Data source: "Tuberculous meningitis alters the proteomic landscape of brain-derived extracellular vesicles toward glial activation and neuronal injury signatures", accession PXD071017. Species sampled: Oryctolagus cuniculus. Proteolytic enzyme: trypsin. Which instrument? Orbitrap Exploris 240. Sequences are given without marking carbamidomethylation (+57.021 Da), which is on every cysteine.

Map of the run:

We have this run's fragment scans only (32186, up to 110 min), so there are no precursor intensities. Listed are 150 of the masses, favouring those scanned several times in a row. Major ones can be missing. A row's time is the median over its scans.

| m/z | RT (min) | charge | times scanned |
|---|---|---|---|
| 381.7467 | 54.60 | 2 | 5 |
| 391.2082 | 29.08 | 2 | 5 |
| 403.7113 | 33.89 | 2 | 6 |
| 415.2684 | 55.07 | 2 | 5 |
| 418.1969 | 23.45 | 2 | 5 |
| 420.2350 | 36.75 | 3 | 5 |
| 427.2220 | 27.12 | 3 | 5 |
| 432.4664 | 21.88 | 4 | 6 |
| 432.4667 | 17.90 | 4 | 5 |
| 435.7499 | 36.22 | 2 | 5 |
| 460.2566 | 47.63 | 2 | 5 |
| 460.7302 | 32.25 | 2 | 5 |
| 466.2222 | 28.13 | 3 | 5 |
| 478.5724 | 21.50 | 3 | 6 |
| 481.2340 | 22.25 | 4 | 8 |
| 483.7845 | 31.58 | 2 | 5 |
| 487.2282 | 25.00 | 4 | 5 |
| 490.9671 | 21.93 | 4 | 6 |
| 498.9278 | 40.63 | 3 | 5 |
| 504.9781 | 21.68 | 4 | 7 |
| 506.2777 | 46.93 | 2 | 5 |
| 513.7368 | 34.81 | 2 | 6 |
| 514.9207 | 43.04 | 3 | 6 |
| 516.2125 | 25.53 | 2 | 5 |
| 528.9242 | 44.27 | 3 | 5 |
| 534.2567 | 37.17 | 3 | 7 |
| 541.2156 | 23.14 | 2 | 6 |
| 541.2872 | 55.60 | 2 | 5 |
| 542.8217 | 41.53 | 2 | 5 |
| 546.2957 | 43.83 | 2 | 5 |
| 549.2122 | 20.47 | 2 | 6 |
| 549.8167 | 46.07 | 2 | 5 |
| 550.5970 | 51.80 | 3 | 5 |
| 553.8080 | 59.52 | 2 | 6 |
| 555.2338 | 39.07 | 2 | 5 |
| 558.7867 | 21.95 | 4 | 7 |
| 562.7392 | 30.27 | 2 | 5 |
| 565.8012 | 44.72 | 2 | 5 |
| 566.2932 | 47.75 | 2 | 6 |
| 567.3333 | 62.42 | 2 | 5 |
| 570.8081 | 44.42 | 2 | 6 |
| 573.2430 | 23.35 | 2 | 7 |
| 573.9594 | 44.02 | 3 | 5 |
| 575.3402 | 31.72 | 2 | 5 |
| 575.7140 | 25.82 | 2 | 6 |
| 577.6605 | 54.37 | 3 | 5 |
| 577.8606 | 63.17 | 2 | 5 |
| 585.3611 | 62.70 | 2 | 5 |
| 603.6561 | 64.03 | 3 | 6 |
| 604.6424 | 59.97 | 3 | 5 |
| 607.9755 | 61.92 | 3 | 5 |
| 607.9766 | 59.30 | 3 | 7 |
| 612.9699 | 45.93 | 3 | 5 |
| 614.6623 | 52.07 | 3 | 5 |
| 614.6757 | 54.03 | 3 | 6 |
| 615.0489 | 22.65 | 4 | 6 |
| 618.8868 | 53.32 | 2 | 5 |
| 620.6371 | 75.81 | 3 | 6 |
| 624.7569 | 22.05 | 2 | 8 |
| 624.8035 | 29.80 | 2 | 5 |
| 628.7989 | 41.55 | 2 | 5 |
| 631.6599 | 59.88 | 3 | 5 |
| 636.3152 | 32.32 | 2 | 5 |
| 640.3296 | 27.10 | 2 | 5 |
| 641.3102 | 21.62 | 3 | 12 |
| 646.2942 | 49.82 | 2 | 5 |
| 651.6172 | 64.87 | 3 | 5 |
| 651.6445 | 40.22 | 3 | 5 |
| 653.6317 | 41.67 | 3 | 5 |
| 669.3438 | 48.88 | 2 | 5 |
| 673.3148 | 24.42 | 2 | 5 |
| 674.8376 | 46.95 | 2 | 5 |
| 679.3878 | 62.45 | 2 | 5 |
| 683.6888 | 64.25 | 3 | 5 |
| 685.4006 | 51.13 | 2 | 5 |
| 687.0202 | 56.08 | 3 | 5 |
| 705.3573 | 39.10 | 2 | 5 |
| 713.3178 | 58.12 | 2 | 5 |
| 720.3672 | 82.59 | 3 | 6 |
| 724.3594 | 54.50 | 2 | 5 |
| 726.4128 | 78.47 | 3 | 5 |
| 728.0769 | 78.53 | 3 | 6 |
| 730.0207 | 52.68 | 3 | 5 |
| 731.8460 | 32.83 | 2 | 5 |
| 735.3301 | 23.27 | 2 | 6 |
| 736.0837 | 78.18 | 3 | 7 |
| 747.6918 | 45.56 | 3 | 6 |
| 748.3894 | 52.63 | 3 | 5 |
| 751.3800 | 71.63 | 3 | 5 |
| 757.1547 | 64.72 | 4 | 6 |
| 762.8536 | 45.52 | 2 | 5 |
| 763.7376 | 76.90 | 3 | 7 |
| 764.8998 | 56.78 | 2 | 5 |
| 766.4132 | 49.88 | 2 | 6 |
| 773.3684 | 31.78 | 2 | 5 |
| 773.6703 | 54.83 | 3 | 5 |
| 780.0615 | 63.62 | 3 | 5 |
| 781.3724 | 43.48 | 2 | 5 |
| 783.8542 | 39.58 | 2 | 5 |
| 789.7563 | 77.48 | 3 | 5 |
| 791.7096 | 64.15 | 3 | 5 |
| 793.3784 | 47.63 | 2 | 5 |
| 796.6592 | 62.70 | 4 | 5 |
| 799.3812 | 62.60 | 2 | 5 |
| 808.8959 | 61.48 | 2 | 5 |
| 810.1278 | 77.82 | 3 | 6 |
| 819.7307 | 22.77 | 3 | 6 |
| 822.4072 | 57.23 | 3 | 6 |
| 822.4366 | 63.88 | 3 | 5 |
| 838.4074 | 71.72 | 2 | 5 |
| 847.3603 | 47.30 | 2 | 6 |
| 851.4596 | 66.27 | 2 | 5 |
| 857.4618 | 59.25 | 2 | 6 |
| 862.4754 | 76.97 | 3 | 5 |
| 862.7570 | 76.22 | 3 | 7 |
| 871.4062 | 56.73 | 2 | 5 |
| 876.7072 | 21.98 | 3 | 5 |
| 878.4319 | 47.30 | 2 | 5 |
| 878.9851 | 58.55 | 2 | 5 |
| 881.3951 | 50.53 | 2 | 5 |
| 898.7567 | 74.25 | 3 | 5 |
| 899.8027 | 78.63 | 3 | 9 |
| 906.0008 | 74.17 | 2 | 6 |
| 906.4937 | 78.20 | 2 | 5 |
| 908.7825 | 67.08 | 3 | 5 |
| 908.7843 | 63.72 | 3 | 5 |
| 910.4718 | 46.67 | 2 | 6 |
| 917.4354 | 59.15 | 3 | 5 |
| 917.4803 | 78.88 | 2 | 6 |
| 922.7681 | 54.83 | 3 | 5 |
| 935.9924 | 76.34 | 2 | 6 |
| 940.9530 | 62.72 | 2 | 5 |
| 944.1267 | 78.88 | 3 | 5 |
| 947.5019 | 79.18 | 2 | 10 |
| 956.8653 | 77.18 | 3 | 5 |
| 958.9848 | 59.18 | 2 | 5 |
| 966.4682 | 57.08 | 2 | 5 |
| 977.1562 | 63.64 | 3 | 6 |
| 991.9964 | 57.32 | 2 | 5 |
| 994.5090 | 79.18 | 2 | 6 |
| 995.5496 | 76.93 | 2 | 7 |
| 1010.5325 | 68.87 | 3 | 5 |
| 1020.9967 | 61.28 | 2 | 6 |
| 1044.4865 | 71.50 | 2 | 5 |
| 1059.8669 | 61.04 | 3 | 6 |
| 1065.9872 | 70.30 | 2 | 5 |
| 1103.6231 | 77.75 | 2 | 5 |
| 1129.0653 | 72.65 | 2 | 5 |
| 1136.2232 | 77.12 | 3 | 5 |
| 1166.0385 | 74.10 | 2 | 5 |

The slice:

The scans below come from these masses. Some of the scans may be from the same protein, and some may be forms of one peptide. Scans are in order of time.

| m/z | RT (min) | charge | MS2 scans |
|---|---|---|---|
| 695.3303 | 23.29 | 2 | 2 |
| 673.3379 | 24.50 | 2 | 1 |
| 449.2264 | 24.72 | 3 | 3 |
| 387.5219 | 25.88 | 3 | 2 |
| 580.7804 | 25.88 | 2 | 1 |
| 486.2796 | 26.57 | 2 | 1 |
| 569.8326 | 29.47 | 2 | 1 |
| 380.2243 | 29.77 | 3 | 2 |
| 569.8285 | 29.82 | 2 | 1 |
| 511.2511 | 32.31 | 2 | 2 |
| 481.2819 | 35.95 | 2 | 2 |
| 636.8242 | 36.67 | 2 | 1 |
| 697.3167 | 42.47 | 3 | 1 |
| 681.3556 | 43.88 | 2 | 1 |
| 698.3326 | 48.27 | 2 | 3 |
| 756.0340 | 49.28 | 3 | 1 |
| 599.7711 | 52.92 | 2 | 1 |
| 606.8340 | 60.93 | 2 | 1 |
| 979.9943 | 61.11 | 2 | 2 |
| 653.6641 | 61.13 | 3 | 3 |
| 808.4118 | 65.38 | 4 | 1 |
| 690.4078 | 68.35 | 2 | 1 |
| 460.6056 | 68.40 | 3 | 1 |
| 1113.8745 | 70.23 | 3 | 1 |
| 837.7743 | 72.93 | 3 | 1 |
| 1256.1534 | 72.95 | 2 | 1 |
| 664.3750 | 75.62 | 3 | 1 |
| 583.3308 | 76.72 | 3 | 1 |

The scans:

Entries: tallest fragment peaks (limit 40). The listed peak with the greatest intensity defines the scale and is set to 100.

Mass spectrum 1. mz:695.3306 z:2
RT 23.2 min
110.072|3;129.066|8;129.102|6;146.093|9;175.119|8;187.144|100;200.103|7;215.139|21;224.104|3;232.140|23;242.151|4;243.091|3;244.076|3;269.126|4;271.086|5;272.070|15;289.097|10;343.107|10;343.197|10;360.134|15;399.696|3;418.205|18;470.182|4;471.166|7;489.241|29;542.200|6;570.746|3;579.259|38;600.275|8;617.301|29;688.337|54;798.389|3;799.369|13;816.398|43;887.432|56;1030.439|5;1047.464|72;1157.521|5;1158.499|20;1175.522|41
Explained peaks: 175.119 y1 +R; 232.140 y2 +G; 418.205 y4 +GE; 489.241 y5 +A; 617.301 y6 +Q; 688.337 y7 +A; 816.398 y8 +Q; 887.432 y9 +A; 1047.464 y10 +C; 1175.522 y11 +Q; 215.139 b2 +TI; 343.197 b3 +Q; 600.275 y6-NH3; 798.389 y8-H2O; 799.369 y8-NH3; 399.696 y8-H2O 2+; 1030.439 y10-NH3; 1157.521 y11-H2O; 579.259 y11-H2O 2+; 187.144 a2; 129.066 int(AG); 200.103 int(AQ); 242.151 int(IQ); 289.097 int(QC); 360.134 int(QCA)
Match: TIQCAQAQAGEGR
How sure: confident

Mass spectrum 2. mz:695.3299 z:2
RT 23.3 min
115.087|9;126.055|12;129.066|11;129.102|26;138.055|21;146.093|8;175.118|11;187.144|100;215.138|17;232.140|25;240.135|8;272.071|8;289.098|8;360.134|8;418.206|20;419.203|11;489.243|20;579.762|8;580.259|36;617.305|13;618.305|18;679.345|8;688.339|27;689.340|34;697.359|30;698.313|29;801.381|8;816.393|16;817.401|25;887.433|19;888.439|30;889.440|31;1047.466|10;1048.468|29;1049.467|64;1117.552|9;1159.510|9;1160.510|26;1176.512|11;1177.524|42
Same precursor as scan 1 and at about the same time. The peaks in common include scan 1's y2, y4, y5, y6, y7, y8, y9 and y10.
Explained peaks: 175.118 y1 +R; 232.140 y2 +G; 418.206 y4 +GE; 489.243 y5 +A; 617.305 y6 +Q; 688.339 y7 +A; 816.393 y8 +Q; 887.433 y9 +A; 1047.466 y10 +C; 215.138 b2 +TI; 187.144 a2; 360.134 int(QCA)
Match: TIQCAQAQAGEGR
How sure: confident

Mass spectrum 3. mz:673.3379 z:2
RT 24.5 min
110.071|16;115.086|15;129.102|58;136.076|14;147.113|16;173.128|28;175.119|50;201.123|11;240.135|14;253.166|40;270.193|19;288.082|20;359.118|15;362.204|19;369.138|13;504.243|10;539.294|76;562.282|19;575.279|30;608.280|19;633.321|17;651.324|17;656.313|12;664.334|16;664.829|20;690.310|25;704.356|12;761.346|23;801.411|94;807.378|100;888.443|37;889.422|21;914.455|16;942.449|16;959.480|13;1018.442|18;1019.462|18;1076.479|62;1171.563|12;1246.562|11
Explained peaks: 175.119 y1 +R; 807.378 y7; 1019.462 y9 +PD; 1076.479 y10 +G; 270.193 b2 +IR; 539.294 b5 +GPD; 942.449 b9; 1171.563 b11 +TQ; 608.280 y11-NH3 2+; 253.166 b2-NH3; 914.455 a9; 664.334 parent-H2O 2+; 664.829 parent-NH3 2+; 173.128 int(VT-CO); 201.123 int(VT)
Match: IRGPDGSCVTQR
How sure: probable

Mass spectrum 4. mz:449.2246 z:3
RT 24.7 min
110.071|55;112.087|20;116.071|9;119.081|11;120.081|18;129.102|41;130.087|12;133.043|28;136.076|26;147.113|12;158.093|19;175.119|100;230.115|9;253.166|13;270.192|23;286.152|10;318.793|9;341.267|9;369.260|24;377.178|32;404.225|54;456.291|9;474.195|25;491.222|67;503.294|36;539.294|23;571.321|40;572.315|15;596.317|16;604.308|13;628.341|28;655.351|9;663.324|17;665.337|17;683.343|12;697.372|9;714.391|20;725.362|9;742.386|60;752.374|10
The same neutral mass as scan 3, at another charge and at about the same time. The peaks in common include that scan's b2, b5 and y1.
Explained peaks: 175.119 y1 +R; 404.225 y3 +TQ; 503.294 y4 +V; 663.324 y5 +C; 270.192 b2 +IR; 539.294 b5 +GPD; 596.317 b6 +G; 683.343 b7 +S; 158.093 y1-NH3; 286.152 y2-NH3; 253.166 b2-NH3; 665.337 b7-H2O; 655.351 a7; 112.087 imm R-NH3; 133.043 imm C(cam)
Match: IRGPDGSCVTQR
How sure: confident
Probably mixed in: RLVSDGNINSDR [z=3] - 369.260 b3; 377.178 y3; 456.291 b4; 491.222 y4; 571.321 b5; 604.308 y5; 628.341 b6; 742.386 b7

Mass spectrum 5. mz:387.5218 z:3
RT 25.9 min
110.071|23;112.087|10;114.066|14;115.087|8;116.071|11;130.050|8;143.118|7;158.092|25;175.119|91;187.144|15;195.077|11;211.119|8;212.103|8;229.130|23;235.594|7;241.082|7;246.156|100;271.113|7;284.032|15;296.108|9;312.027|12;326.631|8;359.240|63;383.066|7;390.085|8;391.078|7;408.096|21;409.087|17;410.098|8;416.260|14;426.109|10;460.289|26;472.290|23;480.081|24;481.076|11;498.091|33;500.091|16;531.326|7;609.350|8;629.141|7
Explained peaks: 175.119 y1 +R; 472.290 y4 +PIS; 609.350 y5 +H; 158.092 y1-NH3; 110.071 imm H; 112.087 imm R-NH3
Match: VCYEHPISR
How sure: probable

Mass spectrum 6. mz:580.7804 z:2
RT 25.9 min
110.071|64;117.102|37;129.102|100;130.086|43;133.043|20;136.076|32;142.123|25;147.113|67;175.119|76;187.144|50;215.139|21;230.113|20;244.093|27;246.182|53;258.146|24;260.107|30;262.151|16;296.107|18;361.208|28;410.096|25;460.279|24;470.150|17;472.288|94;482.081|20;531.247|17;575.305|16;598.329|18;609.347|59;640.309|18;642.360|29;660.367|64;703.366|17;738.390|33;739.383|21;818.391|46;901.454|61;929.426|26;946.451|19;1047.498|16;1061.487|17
Same neutral mass as scan 5, in a different charge state and at about the same time. Shared peaks include that scan's y1, y4 and y5.
Explained peaks: 175.119 y1 +R; 262.151 y2 +S; 472.288 y4 +PI; 609.347 y5 +H; 738.390 y6 +E; 901.454 y7 +Y; 1061.487 y8 +C; 531.247 y8 2+; 260.107 b2 +VC; 110.071 imm H; 133.043 imm C(cam); 136.076 imm Y
Match: VCYEHPISR
How sure: confident

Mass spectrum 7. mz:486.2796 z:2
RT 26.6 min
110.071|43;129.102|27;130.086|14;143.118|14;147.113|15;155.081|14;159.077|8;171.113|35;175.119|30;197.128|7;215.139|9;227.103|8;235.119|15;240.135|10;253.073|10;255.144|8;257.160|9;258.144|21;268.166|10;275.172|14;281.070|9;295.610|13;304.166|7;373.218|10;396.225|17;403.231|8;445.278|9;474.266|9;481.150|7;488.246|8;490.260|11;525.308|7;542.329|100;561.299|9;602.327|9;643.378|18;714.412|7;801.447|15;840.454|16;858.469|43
Explained peaks: 147.113 y1 +K; 275.172 y2 +Q; 445.278 y4 +GL; 542.329 y5 +P; 643.378 y6 +T; 714.412 y7 +A; 801.447 y8 +S; 858.469 y9 +G; 171.113 b2 +IG; 258.144 b3 +S; 129.102 y1-H2O; 130.086 y1-NH3; 257.160 y2-H2O; 525.308 y5-NH3; 840.454 y9-H2O; 240.135 b3-H2O; 143.118 a2; 155.081 int(PG); 159.077 int(SA); 268.166 int(PGL); 396.225 int(PGLQ)
Match: IGSATPGLQK
How sure: confident

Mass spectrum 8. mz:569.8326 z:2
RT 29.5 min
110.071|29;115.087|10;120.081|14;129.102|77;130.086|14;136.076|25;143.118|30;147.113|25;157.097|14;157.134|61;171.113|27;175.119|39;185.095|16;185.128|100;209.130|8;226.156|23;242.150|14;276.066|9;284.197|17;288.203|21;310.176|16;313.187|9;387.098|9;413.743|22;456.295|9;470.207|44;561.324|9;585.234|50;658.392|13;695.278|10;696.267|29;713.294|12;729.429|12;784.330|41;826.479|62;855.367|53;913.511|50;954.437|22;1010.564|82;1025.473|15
Explained peaks: 175.119 y1 +R; 288.203 y2 +L; 658.392 y5 +QLE; 729.429 y6 +A; 826.479 y7 +P; 413.743 y7 2+; 913.511 y8 +S; 1010.564 y9 +P; 226.156 b2 +KP; 313.187 b3 +S; 209.130 b2-NH3; 561.324 parent-NH3 2+
Match: KPSPAQLELR
How sure: confident

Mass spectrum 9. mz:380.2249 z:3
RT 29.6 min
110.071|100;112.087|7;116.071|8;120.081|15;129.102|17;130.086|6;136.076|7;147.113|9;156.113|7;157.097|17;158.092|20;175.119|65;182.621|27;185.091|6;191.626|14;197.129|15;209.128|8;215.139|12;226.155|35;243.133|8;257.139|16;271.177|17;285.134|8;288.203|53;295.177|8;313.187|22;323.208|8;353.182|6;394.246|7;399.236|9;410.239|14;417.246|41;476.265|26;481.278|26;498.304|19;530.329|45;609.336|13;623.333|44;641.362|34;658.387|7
The same neutral mass as scan 8, at another charge and at about the same time. The peaks in common include that scan's b2, b3, y1, y2 and y5.
Explained peaks: 175.119 y1 +R; 288.203 y2 +L; 417.246 y3 +E; 209.128 y3 2+; 530.329 y4 +L; 658.387 y5 +Q; 226.155 b2 +KP; 313.187 b3 +S; 157.097 b3 2+; 410.239 b4 +P; 481.278 b5 +A; 609.336 b6 +Q; 158.092 y1-NH3; 271.177 y2-NH3; 399.236 y3-H2O; 641.362 y5-NH3; 295.177 b3-H2O; 185.091 int(PS); 215.139 int(LE-CO); 243.133 int(LE); 353.182 int(PSPA); 112.087 imm R-NH3
Match: KPSPAQLELR
How sure: confident

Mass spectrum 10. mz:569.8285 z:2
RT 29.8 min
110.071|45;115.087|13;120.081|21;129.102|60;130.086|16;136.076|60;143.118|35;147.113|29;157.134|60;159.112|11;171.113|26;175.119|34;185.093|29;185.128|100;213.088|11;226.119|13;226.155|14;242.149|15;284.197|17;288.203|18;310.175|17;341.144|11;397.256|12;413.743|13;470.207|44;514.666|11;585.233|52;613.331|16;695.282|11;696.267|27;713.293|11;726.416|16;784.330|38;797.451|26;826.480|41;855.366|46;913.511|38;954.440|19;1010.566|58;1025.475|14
The same precursor as scan 8 and at about the same time. The peaks in common include scan 8's b2, y1, y2, y7, y7 2+, y8 and y9.
Explained peaks: 175.119 y1 +R; 288.203 y2 +L; 826.480 y7; 413.743 y7 2+; 913.511 y8 +S; 1010.566 y9 +P; 226.155 b2 +KP
Match: KPSPAQLELR
How sure: probable

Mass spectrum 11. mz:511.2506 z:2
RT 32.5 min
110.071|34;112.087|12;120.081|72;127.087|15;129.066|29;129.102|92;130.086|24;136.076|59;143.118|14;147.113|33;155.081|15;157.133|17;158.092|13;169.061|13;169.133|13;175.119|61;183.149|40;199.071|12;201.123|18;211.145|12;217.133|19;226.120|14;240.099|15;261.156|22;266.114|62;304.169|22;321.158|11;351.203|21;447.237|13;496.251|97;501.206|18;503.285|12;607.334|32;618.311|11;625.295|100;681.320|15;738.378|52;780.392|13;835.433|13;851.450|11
Explained peaks: 175.119 y1 +R; 496.251 y4 +GTY; 625.295 y5 +E; 738.378 y6 +L; 835.433 y7 +P; 158.092 y1-NH3; 321.158 y2-NH3; 169.061 b2-H2O; 266.114 b3-H2O; 127.087 int(GP-CO); 155.081 int(GP); 183.149 int(PL-CO); 211.145 int(PL); 112.087 imm R-NH3; 136.076 imm Y
Match: EGPLEGTYR
How sure: confident

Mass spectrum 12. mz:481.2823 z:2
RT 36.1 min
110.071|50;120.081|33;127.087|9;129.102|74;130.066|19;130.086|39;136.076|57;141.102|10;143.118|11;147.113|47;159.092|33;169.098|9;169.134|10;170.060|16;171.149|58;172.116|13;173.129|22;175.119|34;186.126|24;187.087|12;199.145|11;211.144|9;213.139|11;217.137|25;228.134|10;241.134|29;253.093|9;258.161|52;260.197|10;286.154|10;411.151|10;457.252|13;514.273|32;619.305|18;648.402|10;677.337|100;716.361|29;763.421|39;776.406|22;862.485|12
Explained peaks: 147.113 y1 +K; 260.197 y2 +I; 763.421 y7; 862.485 y8 +V; 199.145 b2 +VV; 129.102 y1-H2O; 130.086 y1-NH3; 171.149 a2
Match: VVDTLSSIK
How sure: confident

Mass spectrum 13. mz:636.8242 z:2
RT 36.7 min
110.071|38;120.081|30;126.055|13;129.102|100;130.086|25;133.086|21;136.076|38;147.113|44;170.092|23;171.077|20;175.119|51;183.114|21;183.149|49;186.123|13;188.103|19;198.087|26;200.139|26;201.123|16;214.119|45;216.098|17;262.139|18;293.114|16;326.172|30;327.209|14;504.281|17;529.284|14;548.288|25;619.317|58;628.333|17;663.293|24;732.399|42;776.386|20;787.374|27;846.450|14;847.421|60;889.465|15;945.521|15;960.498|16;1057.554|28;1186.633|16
Explained peaks: 147.113 y1 +K; 504.281 y5; 619.317 y6 +D; 732.399 y7 +I; 847.421 y8 +D; 960.498 y9 +I; 1057.554 y10 +P; 529.284 y10 2+; 216.098 b2 +QS; 129.102 y1-H2O; 130.086 y1-NH3; 200.139 y2-H2O; 201.123 y2-NH3; 198.087 b2-H2O; 188.103 a2; 326.172 int(PID)
Match: QSPIDIDTNAAK
How sure: confident

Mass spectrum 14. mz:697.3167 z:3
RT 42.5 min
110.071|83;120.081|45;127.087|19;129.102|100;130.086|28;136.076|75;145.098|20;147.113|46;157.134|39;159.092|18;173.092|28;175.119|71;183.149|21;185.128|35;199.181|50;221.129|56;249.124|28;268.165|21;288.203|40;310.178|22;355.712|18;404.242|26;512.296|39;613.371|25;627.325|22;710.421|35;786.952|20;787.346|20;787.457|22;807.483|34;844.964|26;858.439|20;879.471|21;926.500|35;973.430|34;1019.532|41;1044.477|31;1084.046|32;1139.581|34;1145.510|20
Explained peaks: 147.113 y1 +K; 129.102 y1-H2O; 130.086 y1-NH3; 199.181 a2; 110.071 imm H; 120.081 imm F
Match: IINN(deam)GHSFNVEFDDSHDK via the M+1 peak
How sure: unlikely
Other contenders: IINNGHSFN(deam)VEFDDSHDK via the M+1 peak (unlikely); IIN(deam)NGHSFNVEFDDSHDK via the M+1 peak (unlikely); IINNGHSFNVEFDDSHDK via the M+2 peak (unlikely)

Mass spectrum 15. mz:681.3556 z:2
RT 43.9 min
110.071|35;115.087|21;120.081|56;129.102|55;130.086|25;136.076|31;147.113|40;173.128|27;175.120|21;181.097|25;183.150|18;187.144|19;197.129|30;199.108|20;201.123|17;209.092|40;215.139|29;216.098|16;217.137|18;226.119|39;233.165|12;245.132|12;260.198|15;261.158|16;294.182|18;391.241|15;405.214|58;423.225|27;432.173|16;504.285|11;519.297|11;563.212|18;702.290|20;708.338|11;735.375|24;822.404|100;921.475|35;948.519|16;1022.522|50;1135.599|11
Explained peaks: 147.113 y1 +K; 260.198 y2 +L; 391.241 y3 +M; 519.297 y4 +Q; 735.375 y6 +SE; 822.404 y7 +S; 921.475 y8 +V; 1022.522 y9 +T; 1135.599 y10 +I; 129.102 y1-H2O; 130.086 y1-NH3; 209.092 b2-H2O; 423.225 b4-H2O; 199.108 a2; 432.173 int(SSEQ)
Match: EPITVSSEQMLK
How sure: confident

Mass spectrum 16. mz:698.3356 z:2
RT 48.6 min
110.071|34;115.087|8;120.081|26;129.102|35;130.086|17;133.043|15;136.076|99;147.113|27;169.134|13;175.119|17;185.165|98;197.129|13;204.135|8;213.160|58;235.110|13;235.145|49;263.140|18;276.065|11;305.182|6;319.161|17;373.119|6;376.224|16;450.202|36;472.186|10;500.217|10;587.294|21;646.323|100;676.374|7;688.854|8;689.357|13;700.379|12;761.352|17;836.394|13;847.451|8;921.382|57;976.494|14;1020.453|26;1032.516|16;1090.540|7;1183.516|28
Explained peaks: 147.113 y1 +K; 319.161 y3 +GD; 450.202 y4 +M; 646.323 y6 +PV; 761.352 y7 +D; 921.382 y8 +C; 1020.453 y9 +V; 1183.516 y10 +Y; 213.160 b2 +LV; 376.224 b3 +Y; 129.102 y1-H2O; 130.086 y1-NH3; 185.165 a2; 169.134 int(PV-CO); 197.129 int(PV); 235.145 int(VY-CO); 263.140 int(VY); 276.065 int(CD); 373.119 int(CDP); 472.186 int(VCDP); 500.217 int(PVMGD); 133.043 imm C(cam); 136.076 imm Y
Match: LVYVCDPVMGDK
How sure: confident

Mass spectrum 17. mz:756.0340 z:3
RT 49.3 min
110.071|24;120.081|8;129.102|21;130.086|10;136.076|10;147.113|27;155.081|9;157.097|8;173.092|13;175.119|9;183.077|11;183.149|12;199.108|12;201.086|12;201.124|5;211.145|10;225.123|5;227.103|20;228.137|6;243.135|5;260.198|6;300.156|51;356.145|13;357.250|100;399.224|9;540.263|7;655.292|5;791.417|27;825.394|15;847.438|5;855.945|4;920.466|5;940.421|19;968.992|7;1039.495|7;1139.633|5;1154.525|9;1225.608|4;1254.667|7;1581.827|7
Explained peaks: 147.113 y1 +K; 260.198 y2 +L; 357.250 y3 +P; 1139.633 y9; 1254.667 y10 +D; 1581.827 y13 +PMV; 791.417 y13 2+; 855.945 y14 2+ +E; 920.466 y15 2+ +E; 968.992 y16 2+ +P; 201.086 b2 +EA; 129.102 y1-H2O; 130.086 y1-NH3; 847.438 y14-NH3 2+; 183.077 b2-H2O; 173.092 a2; 183.149 int(PL-CO); 199.108 int(PT); 211.145 int(PL); 227.103 int(EP); 356.145 int(EPE)
Match: EAEPEEPMVDNWRPTQPLK
How sure: confident

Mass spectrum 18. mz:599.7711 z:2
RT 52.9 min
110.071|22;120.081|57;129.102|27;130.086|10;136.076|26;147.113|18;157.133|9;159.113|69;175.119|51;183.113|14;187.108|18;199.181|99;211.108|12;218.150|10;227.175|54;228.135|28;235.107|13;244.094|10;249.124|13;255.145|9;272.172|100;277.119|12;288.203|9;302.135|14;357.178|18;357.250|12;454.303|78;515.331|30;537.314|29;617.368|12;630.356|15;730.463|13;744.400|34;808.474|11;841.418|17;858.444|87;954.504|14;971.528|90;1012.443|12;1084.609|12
Explained peaks: 175.119 y1 +R; 272.172 y2 +P; 1012.443 y8; 187.108 b2 +SV; 302.135 b3 +D; 255.145 y2-NH3; 159.113 a2; 120.081 imm F
Match: SVDFTDFDPR
How sure: probable
Probably mixed in: LNEILYPPLK [z=2] - 147.113 y1; 228.135 b2; 357.178 b3; 357.250 y3; 454.303 y4; 617.368 y5

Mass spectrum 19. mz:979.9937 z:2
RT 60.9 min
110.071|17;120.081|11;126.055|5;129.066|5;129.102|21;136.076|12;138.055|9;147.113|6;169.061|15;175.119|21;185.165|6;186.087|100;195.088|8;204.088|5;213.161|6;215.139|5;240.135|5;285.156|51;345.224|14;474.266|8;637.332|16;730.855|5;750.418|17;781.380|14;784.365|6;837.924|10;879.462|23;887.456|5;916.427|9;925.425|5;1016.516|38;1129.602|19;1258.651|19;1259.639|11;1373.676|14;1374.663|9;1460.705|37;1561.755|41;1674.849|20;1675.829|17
Explained peaks: 175.119 y1 +R; 345.224 y3 +GL; 474.266 y4 +E; 637.332 y5 +Y; 750.418 y6 +L; 879.462 y7 +E; 1016.516 y8 +H; 1129.602 y9 +L; 1258.651 y10 +E; 1373.676 y11 +D; 1460.705 y12 +S; 730.855 y12 2+; 1561.755 y13 +T; 781.380 y13 2+; 1674.849 y14 +L; 837.924 y14 2+; 887.456 y15 2+ +V; 186.087 b2 +GQ; 285.156 b3 +V; 169.061 b2-NH3; 185.165 int(VL-CO); 213.161 int(VL); 215.139 int(LT); 110.071 imm H; 136.076 imm Y
Match: GQVLTSDELHELYEGLR
How sure: confident

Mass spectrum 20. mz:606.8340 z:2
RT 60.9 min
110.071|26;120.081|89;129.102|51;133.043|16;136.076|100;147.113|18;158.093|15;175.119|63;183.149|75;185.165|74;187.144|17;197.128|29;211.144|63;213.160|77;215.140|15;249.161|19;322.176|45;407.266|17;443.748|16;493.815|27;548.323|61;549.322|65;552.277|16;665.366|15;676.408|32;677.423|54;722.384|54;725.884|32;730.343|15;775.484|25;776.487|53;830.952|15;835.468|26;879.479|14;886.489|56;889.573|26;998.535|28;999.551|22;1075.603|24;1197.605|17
Explained peaks: 175.119 y1 +R; 665.366 y5; 722.384 y6 +G; 835.468 y7 +I; 998.535 y8 +Y; 215.140 b2 +IT; 158.093 y1-NH3; 197.128 b2-H2O; 187.144 a2; 120.081 imm F; 136.076 imm Y
Match: ITYIGEIFTR
How sure: confident

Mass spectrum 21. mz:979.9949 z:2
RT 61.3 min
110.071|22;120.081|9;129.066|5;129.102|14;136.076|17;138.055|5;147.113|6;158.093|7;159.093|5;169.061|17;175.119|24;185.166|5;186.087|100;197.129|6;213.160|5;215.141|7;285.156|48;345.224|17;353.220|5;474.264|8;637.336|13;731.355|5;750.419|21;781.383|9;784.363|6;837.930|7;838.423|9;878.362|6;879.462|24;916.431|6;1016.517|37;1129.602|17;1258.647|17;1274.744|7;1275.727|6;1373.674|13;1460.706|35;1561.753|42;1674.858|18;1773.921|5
The same precursor as scan 19 and at about the same time. Shared peaks include that scan's y9, y10, y11, y12, y13, y13 2+, y14 and y14 2+.
Explained peaks: 175.119 y1 +R; 345.224 y3 +GL; 474.264 y4 +E; 637.336 y5 +Y; 750.419 y6 +L; 879.462 y7 +E; 1016.517 y8 +H; 1129.602 y9 +L; 1258.647 y10 +E; 1373.674 y11 +D; 1460.706 y12 +S; 1561.753 y13 +T; 781.383 y13 2+; 1674.858 y14 +L; 837.930 y14 2+; 1773.921 y15 +V; 186.087 b2 +GQ; 285.156 b3 +V; 169.061 b2-NH3; 158.093 a2; 185.166 int(VL-CO); 197.129 int(LT-H2O); 213.160 int(VL); 215.141 int(LT); 110.071 imm H; 136.076 imm Y
Match: GQVLTSDELHELYEGLR
How sure: confident

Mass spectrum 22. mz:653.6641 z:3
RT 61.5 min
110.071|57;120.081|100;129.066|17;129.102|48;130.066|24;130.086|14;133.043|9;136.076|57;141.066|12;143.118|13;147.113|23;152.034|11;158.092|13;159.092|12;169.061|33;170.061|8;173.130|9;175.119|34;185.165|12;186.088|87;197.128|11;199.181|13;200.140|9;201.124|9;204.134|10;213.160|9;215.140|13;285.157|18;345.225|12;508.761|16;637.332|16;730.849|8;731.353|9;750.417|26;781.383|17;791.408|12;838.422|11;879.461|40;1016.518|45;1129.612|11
The same neutral mass as scan 19, at another charge. Recurring here: that scan's y3, y5, y6, y7, y8, y9, y12 2+ and y13 2+.
Explained peaks: 175.119 y1 +R; 345.225 y3 +GL; 637.332 y5 +YE; 750.417 y6 +L; 879.461 y7 +E; 1016.518 y8 +H; 508.761 y8 2+; 1129.612 y9 +L; 730.849 y12 2+ +SDE; 781.383 y13 2+ +T; 186.088 b2 +GQ; 285.157 b3 +V; 169.061 b2-NH3; 158.092 a2; 185.165 int(VL-CO); 197.128 int(LT-H2O); 213.160 int(VL); 215.140 int(LT); 110.071 imm H; 136.076 imm Y; 731.353 y12 2+ iso1
Match: GQVLTSDELHELYEGLR
How sure: confident

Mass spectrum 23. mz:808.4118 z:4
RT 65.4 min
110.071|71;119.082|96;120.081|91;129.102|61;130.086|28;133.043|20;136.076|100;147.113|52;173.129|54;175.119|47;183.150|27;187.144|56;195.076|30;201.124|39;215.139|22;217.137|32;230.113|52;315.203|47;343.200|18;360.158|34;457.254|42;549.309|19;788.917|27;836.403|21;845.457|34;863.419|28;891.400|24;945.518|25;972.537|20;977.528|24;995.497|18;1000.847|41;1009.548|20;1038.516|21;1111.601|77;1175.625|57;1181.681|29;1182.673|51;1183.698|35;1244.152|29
Explained peaks: 175.119 y1 +R; 977.528 y8; 788.917 y13 2+; 845.457 y14 2+ +L; 945.518 y16 2+ +SL; 1009.548 y17 2+ +Q; 1111.601 y19 2+ +GF; 1175.625 y20 2+ +Q; 1244.152 y21 2+ +H; 1000.847 y28 3+; 230.113 b2 +TQ; 173.129 int(SL-CO); 187.144 int(LT-CO); 201.124 int(SL); 215.139 int(LT); 110.071 imm H; 120.081 imm F; 136.076 imm Y
Match: TQGGGAGDVHQGFQSLLTEVNRPGMQYLLR via the M+1 peak
How sure: probable

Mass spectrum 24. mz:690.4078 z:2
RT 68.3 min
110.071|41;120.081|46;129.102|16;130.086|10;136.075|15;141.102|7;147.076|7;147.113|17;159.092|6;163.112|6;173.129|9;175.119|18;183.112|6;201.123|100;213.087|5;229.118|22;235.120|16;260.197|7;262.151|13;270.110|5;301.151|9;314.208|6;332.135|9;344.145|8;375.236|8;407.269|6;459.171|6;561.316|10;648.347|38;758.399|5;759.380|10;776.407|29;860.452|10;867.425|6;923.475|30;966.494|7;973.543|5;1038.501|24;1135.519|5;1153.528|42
Explained peaks: 147.113 y1 +K; 260.197 y2 +L; 407.269 y3 +F; 235.120 b2 +HP; 860.452 b9; 973.543 b10 +I; 129.102 y1-H2O; 130.086 y1-NH3; 332.135 b3-H2O; 270.110 int(PDG); 110.071 imm H; 120.081 imm F
Match: HPDGLAVLGIFLK
How sure: probable
Probably mixed in: DLDDFQSWLSR [z=2] - 175.119 y1; 229.118 b2; 262.151 y2; 344.145 b3; 375.236 y3; 459.171 b4; 561.316 y4; 648.347 y5; 776.407 y6; 923.475 y7; 1038.501 y8; 1153.528 y9

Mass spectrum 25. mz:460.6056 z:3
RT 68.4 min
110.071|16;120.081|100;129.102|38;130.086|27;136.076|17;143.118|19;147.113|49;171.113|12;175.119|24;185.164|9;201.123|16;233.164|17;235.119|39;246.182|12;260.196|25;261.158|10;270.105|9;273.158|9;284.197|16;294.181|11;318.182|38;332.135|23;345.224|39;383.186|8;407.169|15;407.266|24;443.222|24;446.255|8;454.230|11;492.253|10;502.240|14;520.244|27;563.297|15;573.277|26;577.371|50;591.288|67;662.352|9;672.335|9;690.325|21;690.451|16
The same neutral mass as scan 24, at another charge and at about the same time. The peaks in common include that scan's b2, y1, y2 and y3.
Explained peaks: 147.113 y1 +K; 260.196 y2 +L; 407.266 y3 +F; 577.371 y5 +GI; 690.451 y6 +L; 235.119 b2 +HP; 407.169 b4 +DG; 520.244 b5 +L; 591.288 b6 +A; 129.102 y1-H2O; 130.086 y1-NH3; 332.135 b3-H2O; 502.240 b5-H2O; 573.277 b6-H2O; 672.335 b7-H2O; 492.253 a5; 563.297 a6; 143.118 int(GL-CO); 171.113 int(GL); 233.164 int(IF-CO); 261.158 int(IF); 284.197 int(LAV); 318.182 int(GIF); 454.230 int(PDGLA); 110.071 imm H; 120.081 imm F
Match: HPDGLAVLGIFLK
How sure: confident

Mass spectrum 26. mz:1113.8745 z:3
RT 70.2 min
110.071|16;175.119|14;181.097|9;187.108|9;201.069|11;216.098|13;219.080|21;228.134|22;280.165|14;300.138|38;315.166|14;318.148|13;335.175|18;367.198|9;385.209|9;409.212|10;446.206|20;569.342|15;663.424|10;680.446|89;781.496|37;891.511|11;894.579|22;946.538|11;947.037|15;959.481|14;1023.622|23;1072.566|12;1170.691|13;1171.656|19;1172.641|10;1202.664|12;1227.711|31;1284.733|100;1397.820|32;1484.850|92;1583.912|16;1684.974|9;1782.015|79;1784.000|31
Explained peaks: 175.119 y1 +R; 569.342 y5; 959.481 y9; 1072.566 y10 +I; 216.098 b2 +SQ; 110.071 imm H
Match: SQEEALEVMDVLHSMGPDTVVITSSDLPSPR
How sure: possible

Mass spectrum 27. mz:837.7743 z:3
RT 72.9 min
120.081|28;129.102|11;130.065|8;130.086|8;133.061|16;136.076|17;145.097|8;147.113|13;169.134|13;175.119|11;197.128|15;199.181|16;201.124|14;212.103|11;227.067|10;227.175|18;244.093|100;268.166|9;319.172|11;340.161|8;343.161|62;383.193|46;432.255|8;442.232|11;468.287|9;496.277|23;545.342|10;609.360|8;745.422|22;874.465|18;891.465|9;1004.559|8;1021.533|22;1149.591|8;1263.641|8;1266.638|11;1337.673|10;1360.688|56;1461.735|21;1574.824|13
Explained peaks: 175.119 y1 +R; 319.172 y3 +SG; 432.255 y4 +L; 545.342 y5 +L; 745.422 y7 +AE; 874.465 y8 +E; 1021.533 y9 +F; 1149.591 y10 +Q; 1263.641 y11 +N; 1360.688 y12 +P; 1461.735 y13 +T; 1574.824 y14 +I; 244.093 b2 +DQ; 343.161 b3 +V; 442.232 b4 +V; 227.067 b2-NH3; 169.134 int(VP-CO); 197.128 int(VP); 199.181 int(II-CO); 201.124 int(LS); 212.103 int(PN); 227.175 int(II); 268.166 int(PVA); 340.161 int(PNQ); 383.193 int(PVAD); 496.277 int(PVADI); 609.360 int(PVADII); 120.081 imm F
Match: DQVVPVADIITPNQFEAELLSGR
How sure: confident

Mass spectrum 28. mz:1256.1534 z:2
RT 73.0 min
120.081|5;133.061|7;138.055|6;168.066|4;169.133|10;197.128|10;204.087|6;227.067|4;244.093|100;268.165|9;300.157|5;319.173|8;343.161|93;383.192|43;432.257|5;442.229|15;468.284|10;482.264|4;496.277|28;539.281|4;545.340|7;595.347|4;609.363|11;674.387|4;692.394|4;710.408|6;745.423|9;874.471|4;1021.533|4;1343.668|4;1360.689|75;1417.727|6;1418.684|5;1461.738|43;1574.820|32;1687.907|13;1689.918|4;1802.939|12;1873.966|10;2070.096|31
Same neutral mass as scan 27, in a different charge state and at about the same time. The peaks in common include scan 27's y4, y5, y7, y8, y9, y12, y13 and y14.
Explained peaks: 319.173 y3 +SGR; 432.257 y4 +L; 545.340 y5 +L; 674.387 y6 +E; 745.423 y7 +A; 874.471 y8 +E; 1021.533 y9 +F; 1360.689 y12 +PNQ; 1461.738 y13 +T; 1574.820 y14 +I; 1687.907 y15 +I; 1802.939 y16 +D; 1873.966 y17 +A; 2070.096 y19 +PV; 244.093 b2 +DQ; 343.161 b3 +V; 442.229 b4 +V; 539.281 b5 +P; 1343.668 y12-NH3; 227.067 b2-NH3; 169.133 int(VP-CO); 197.128 int(VP); 268.165 int(PVA); 300.157 int(ADI); 383.192 int(PVAD); 496.277 int(PVADI); 609.363 int(PVADII); 120.081 imm F
Match: DQVVPVADIITPNQFEAELLSGR
How sure: confident

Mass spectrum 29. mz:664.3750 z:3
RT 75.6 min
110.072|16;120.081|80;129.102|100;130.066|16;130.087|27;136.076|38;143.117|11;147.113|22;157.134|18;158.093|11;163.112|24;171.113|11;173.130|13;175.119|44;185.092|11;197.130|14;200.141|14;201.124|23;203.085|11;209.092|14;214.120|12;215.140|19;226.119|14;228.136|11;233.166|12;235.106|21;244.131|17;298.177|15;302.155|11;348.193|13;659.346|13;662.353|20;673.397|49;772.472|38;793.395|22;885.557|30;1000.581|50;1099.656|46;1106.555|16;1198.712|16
Explained peaks: 175.119 y1 +R; 673.397 y5; 772.472 y6 +V; 885.557 y7 +I; 1000.581 y8 +D; 1099.656 y9 +V; 1198.712 y10 +V; 244.131 b2 +DK; 662.353 b6; 793.395 b7 +M; 1106.555 b10 +VVD; 158.093 y1-NH3; 200.141 y3-NH3 2+; 226.119 b2-H2O; 203.085 int(AM); 228.136 int(VQ); 235.106 int(SF); 302.155 int(AMV); 348.193 int(SFL); 120.081 imm F
Match: DKSFLAMVVDIVQELKR
How sure: confident

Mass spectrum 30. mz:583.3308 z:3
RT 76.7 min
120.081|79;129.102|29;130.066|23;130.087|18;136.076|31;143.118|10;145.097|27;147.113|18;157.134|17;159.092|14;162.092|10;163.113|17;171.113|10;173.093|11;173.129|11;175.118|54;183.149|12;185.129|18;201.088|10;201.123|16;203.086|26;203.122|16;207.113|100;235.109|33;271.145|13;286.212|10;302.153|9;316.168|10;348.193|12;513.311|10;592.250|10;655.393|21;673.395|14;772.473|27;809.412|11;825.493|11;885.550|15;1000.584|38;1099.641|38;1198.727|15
Relative to scan 29, the neutral mass is about 243.13 Da lighter. Recurring here: scan 29's y1, y5, y6, y7, y8, y9 and y10.
Explained peaks: 175.118 y1 +R; 673.395 y5; 772.473 y6 +V; 885.550 y7 +I; 1000.584 y8 +D; 1099.641 y9 +V; 1198.727 y10 +V; 235.109 b2 +SF; 348.193 b3 +L; 655.393 y5-H2O; 207.113 a2; 157.134 int(LA-CO); 185.129 int(LA); 203.086 int(AM); 302.153 int(AMV); 316.168 int(LAM); 120.081 imm F
Match: SFLAMVVDIVQELKR
How sure: confident

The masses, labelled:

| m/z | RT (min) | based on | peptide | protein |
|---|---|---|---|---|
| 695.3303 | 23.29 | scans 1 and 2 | TIQCAQAQAGEGR | PDXK |
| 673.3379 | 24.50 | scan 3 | IRGPDGSCVTQR | PDXK |
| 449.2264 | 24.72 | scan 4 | IRGPDGSCVTQR | PDXK |
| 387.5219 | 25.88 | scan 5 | VCYEHPISR | CA2 |
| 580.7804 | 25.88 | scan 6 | VCYEHPISR | CA2 |
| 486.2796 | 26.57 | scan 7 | IGSATPGLQK | CA2 |
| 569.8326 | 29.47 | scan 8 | KPSPAQLELR | PDXK |
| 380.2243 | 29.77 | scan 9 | KPSPAQLELR | PDXK |
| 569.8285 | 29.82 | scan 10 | KPSPAQLELR | PDXK |
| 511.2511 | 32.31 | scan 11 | EGPLEGTYR | CA2 |
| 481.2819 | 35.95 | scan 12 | VVDTLSSIK | CA2 |
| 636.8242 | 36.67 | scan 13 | QSPIDIDTNAAK | CA2 |
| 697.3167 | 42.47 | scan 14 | IINN(deam)GHSFNVEFDDSHDK via the M+1 peak (only a guess) | CA2, if the peptide is right |
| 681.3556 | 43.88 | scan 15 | EPITVSSEQMLK | CA2 |
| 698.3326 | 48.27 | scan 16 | LVYVCDPVMGDK | PDXK |
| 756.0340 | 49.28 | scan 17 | EAEPEEPMVDNWRPTQPLK | CA2 |
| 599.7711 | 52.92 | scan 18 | SVDFTDFDPR | CA2 |
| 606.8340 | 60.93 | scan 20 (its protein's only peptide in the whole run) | ITYIGEIFTR | SERPINB6 (rests on one peptide) |
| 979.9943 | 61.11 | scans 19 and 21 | GQVLTSDELHELYEGLR | PDXK |
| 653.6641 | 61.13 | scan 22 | GQVLTSDELHELYEGLR | PDXK |
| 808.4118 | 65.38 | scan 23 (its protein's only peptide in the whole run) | TQGGGAGDVHQGFQSLLTEVNRPGMQYLLR via the M+1 peak | SERPINB6 (rests on one peptide) |
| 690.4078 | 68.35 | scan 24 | HPDGLAVLGIFLK | CA2 |
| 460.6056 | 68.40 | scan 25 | HPDGLAVLGIFLK | CA2 |
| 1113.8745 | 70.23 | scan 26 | SQEEALEVMDVLHSMGPDTVVITSSDLPSPR (uncertain) | PDXK, if the peptide is right |
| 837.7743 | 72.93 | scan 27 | DQVVPVADIITPNQFEAELLSGR | PDXK |
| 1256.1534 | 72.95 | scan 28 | DQVVPVADIITPNQFEAELLSGR | PDXK |
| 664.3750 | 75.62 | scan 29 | DKSFLAMVVDIVQELKR | PDXK |
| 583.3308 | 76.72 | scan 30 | SFLAMVVDIVQELKR | PDXK |

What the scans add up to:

- Scans 1, 2, 3, 4, 8, 9, 10, 16, 19, 21, 22, 27, 28, 29 and 30: 8 peptides of Pyridoxal kinase (PDXK, G1U2B5). These scans cover residues 54-70, 87-103, 108-119, 138-160, 207-218 and 270-292 of its 312 residues. Scan 26 may belong here too.
- Scans 5, 6, 7, 11, 12, 13, 15, 17, 18, 24 and 25: 9 peptides of Carbonic anhydrase 2 (CA2, P00919). These scans cover residues 28-39, 49-57, 81-89, 136-167, 172-181, 213-224 and 233-251 of its 260 residues. Scan 14 may belong here too.
- Scans 20 and 23: 2 peptides of Serpin B6 (SERPINB6, A0A5F9DGV9). These scans cover residues 289-318 and 437-446 of its 606 residues.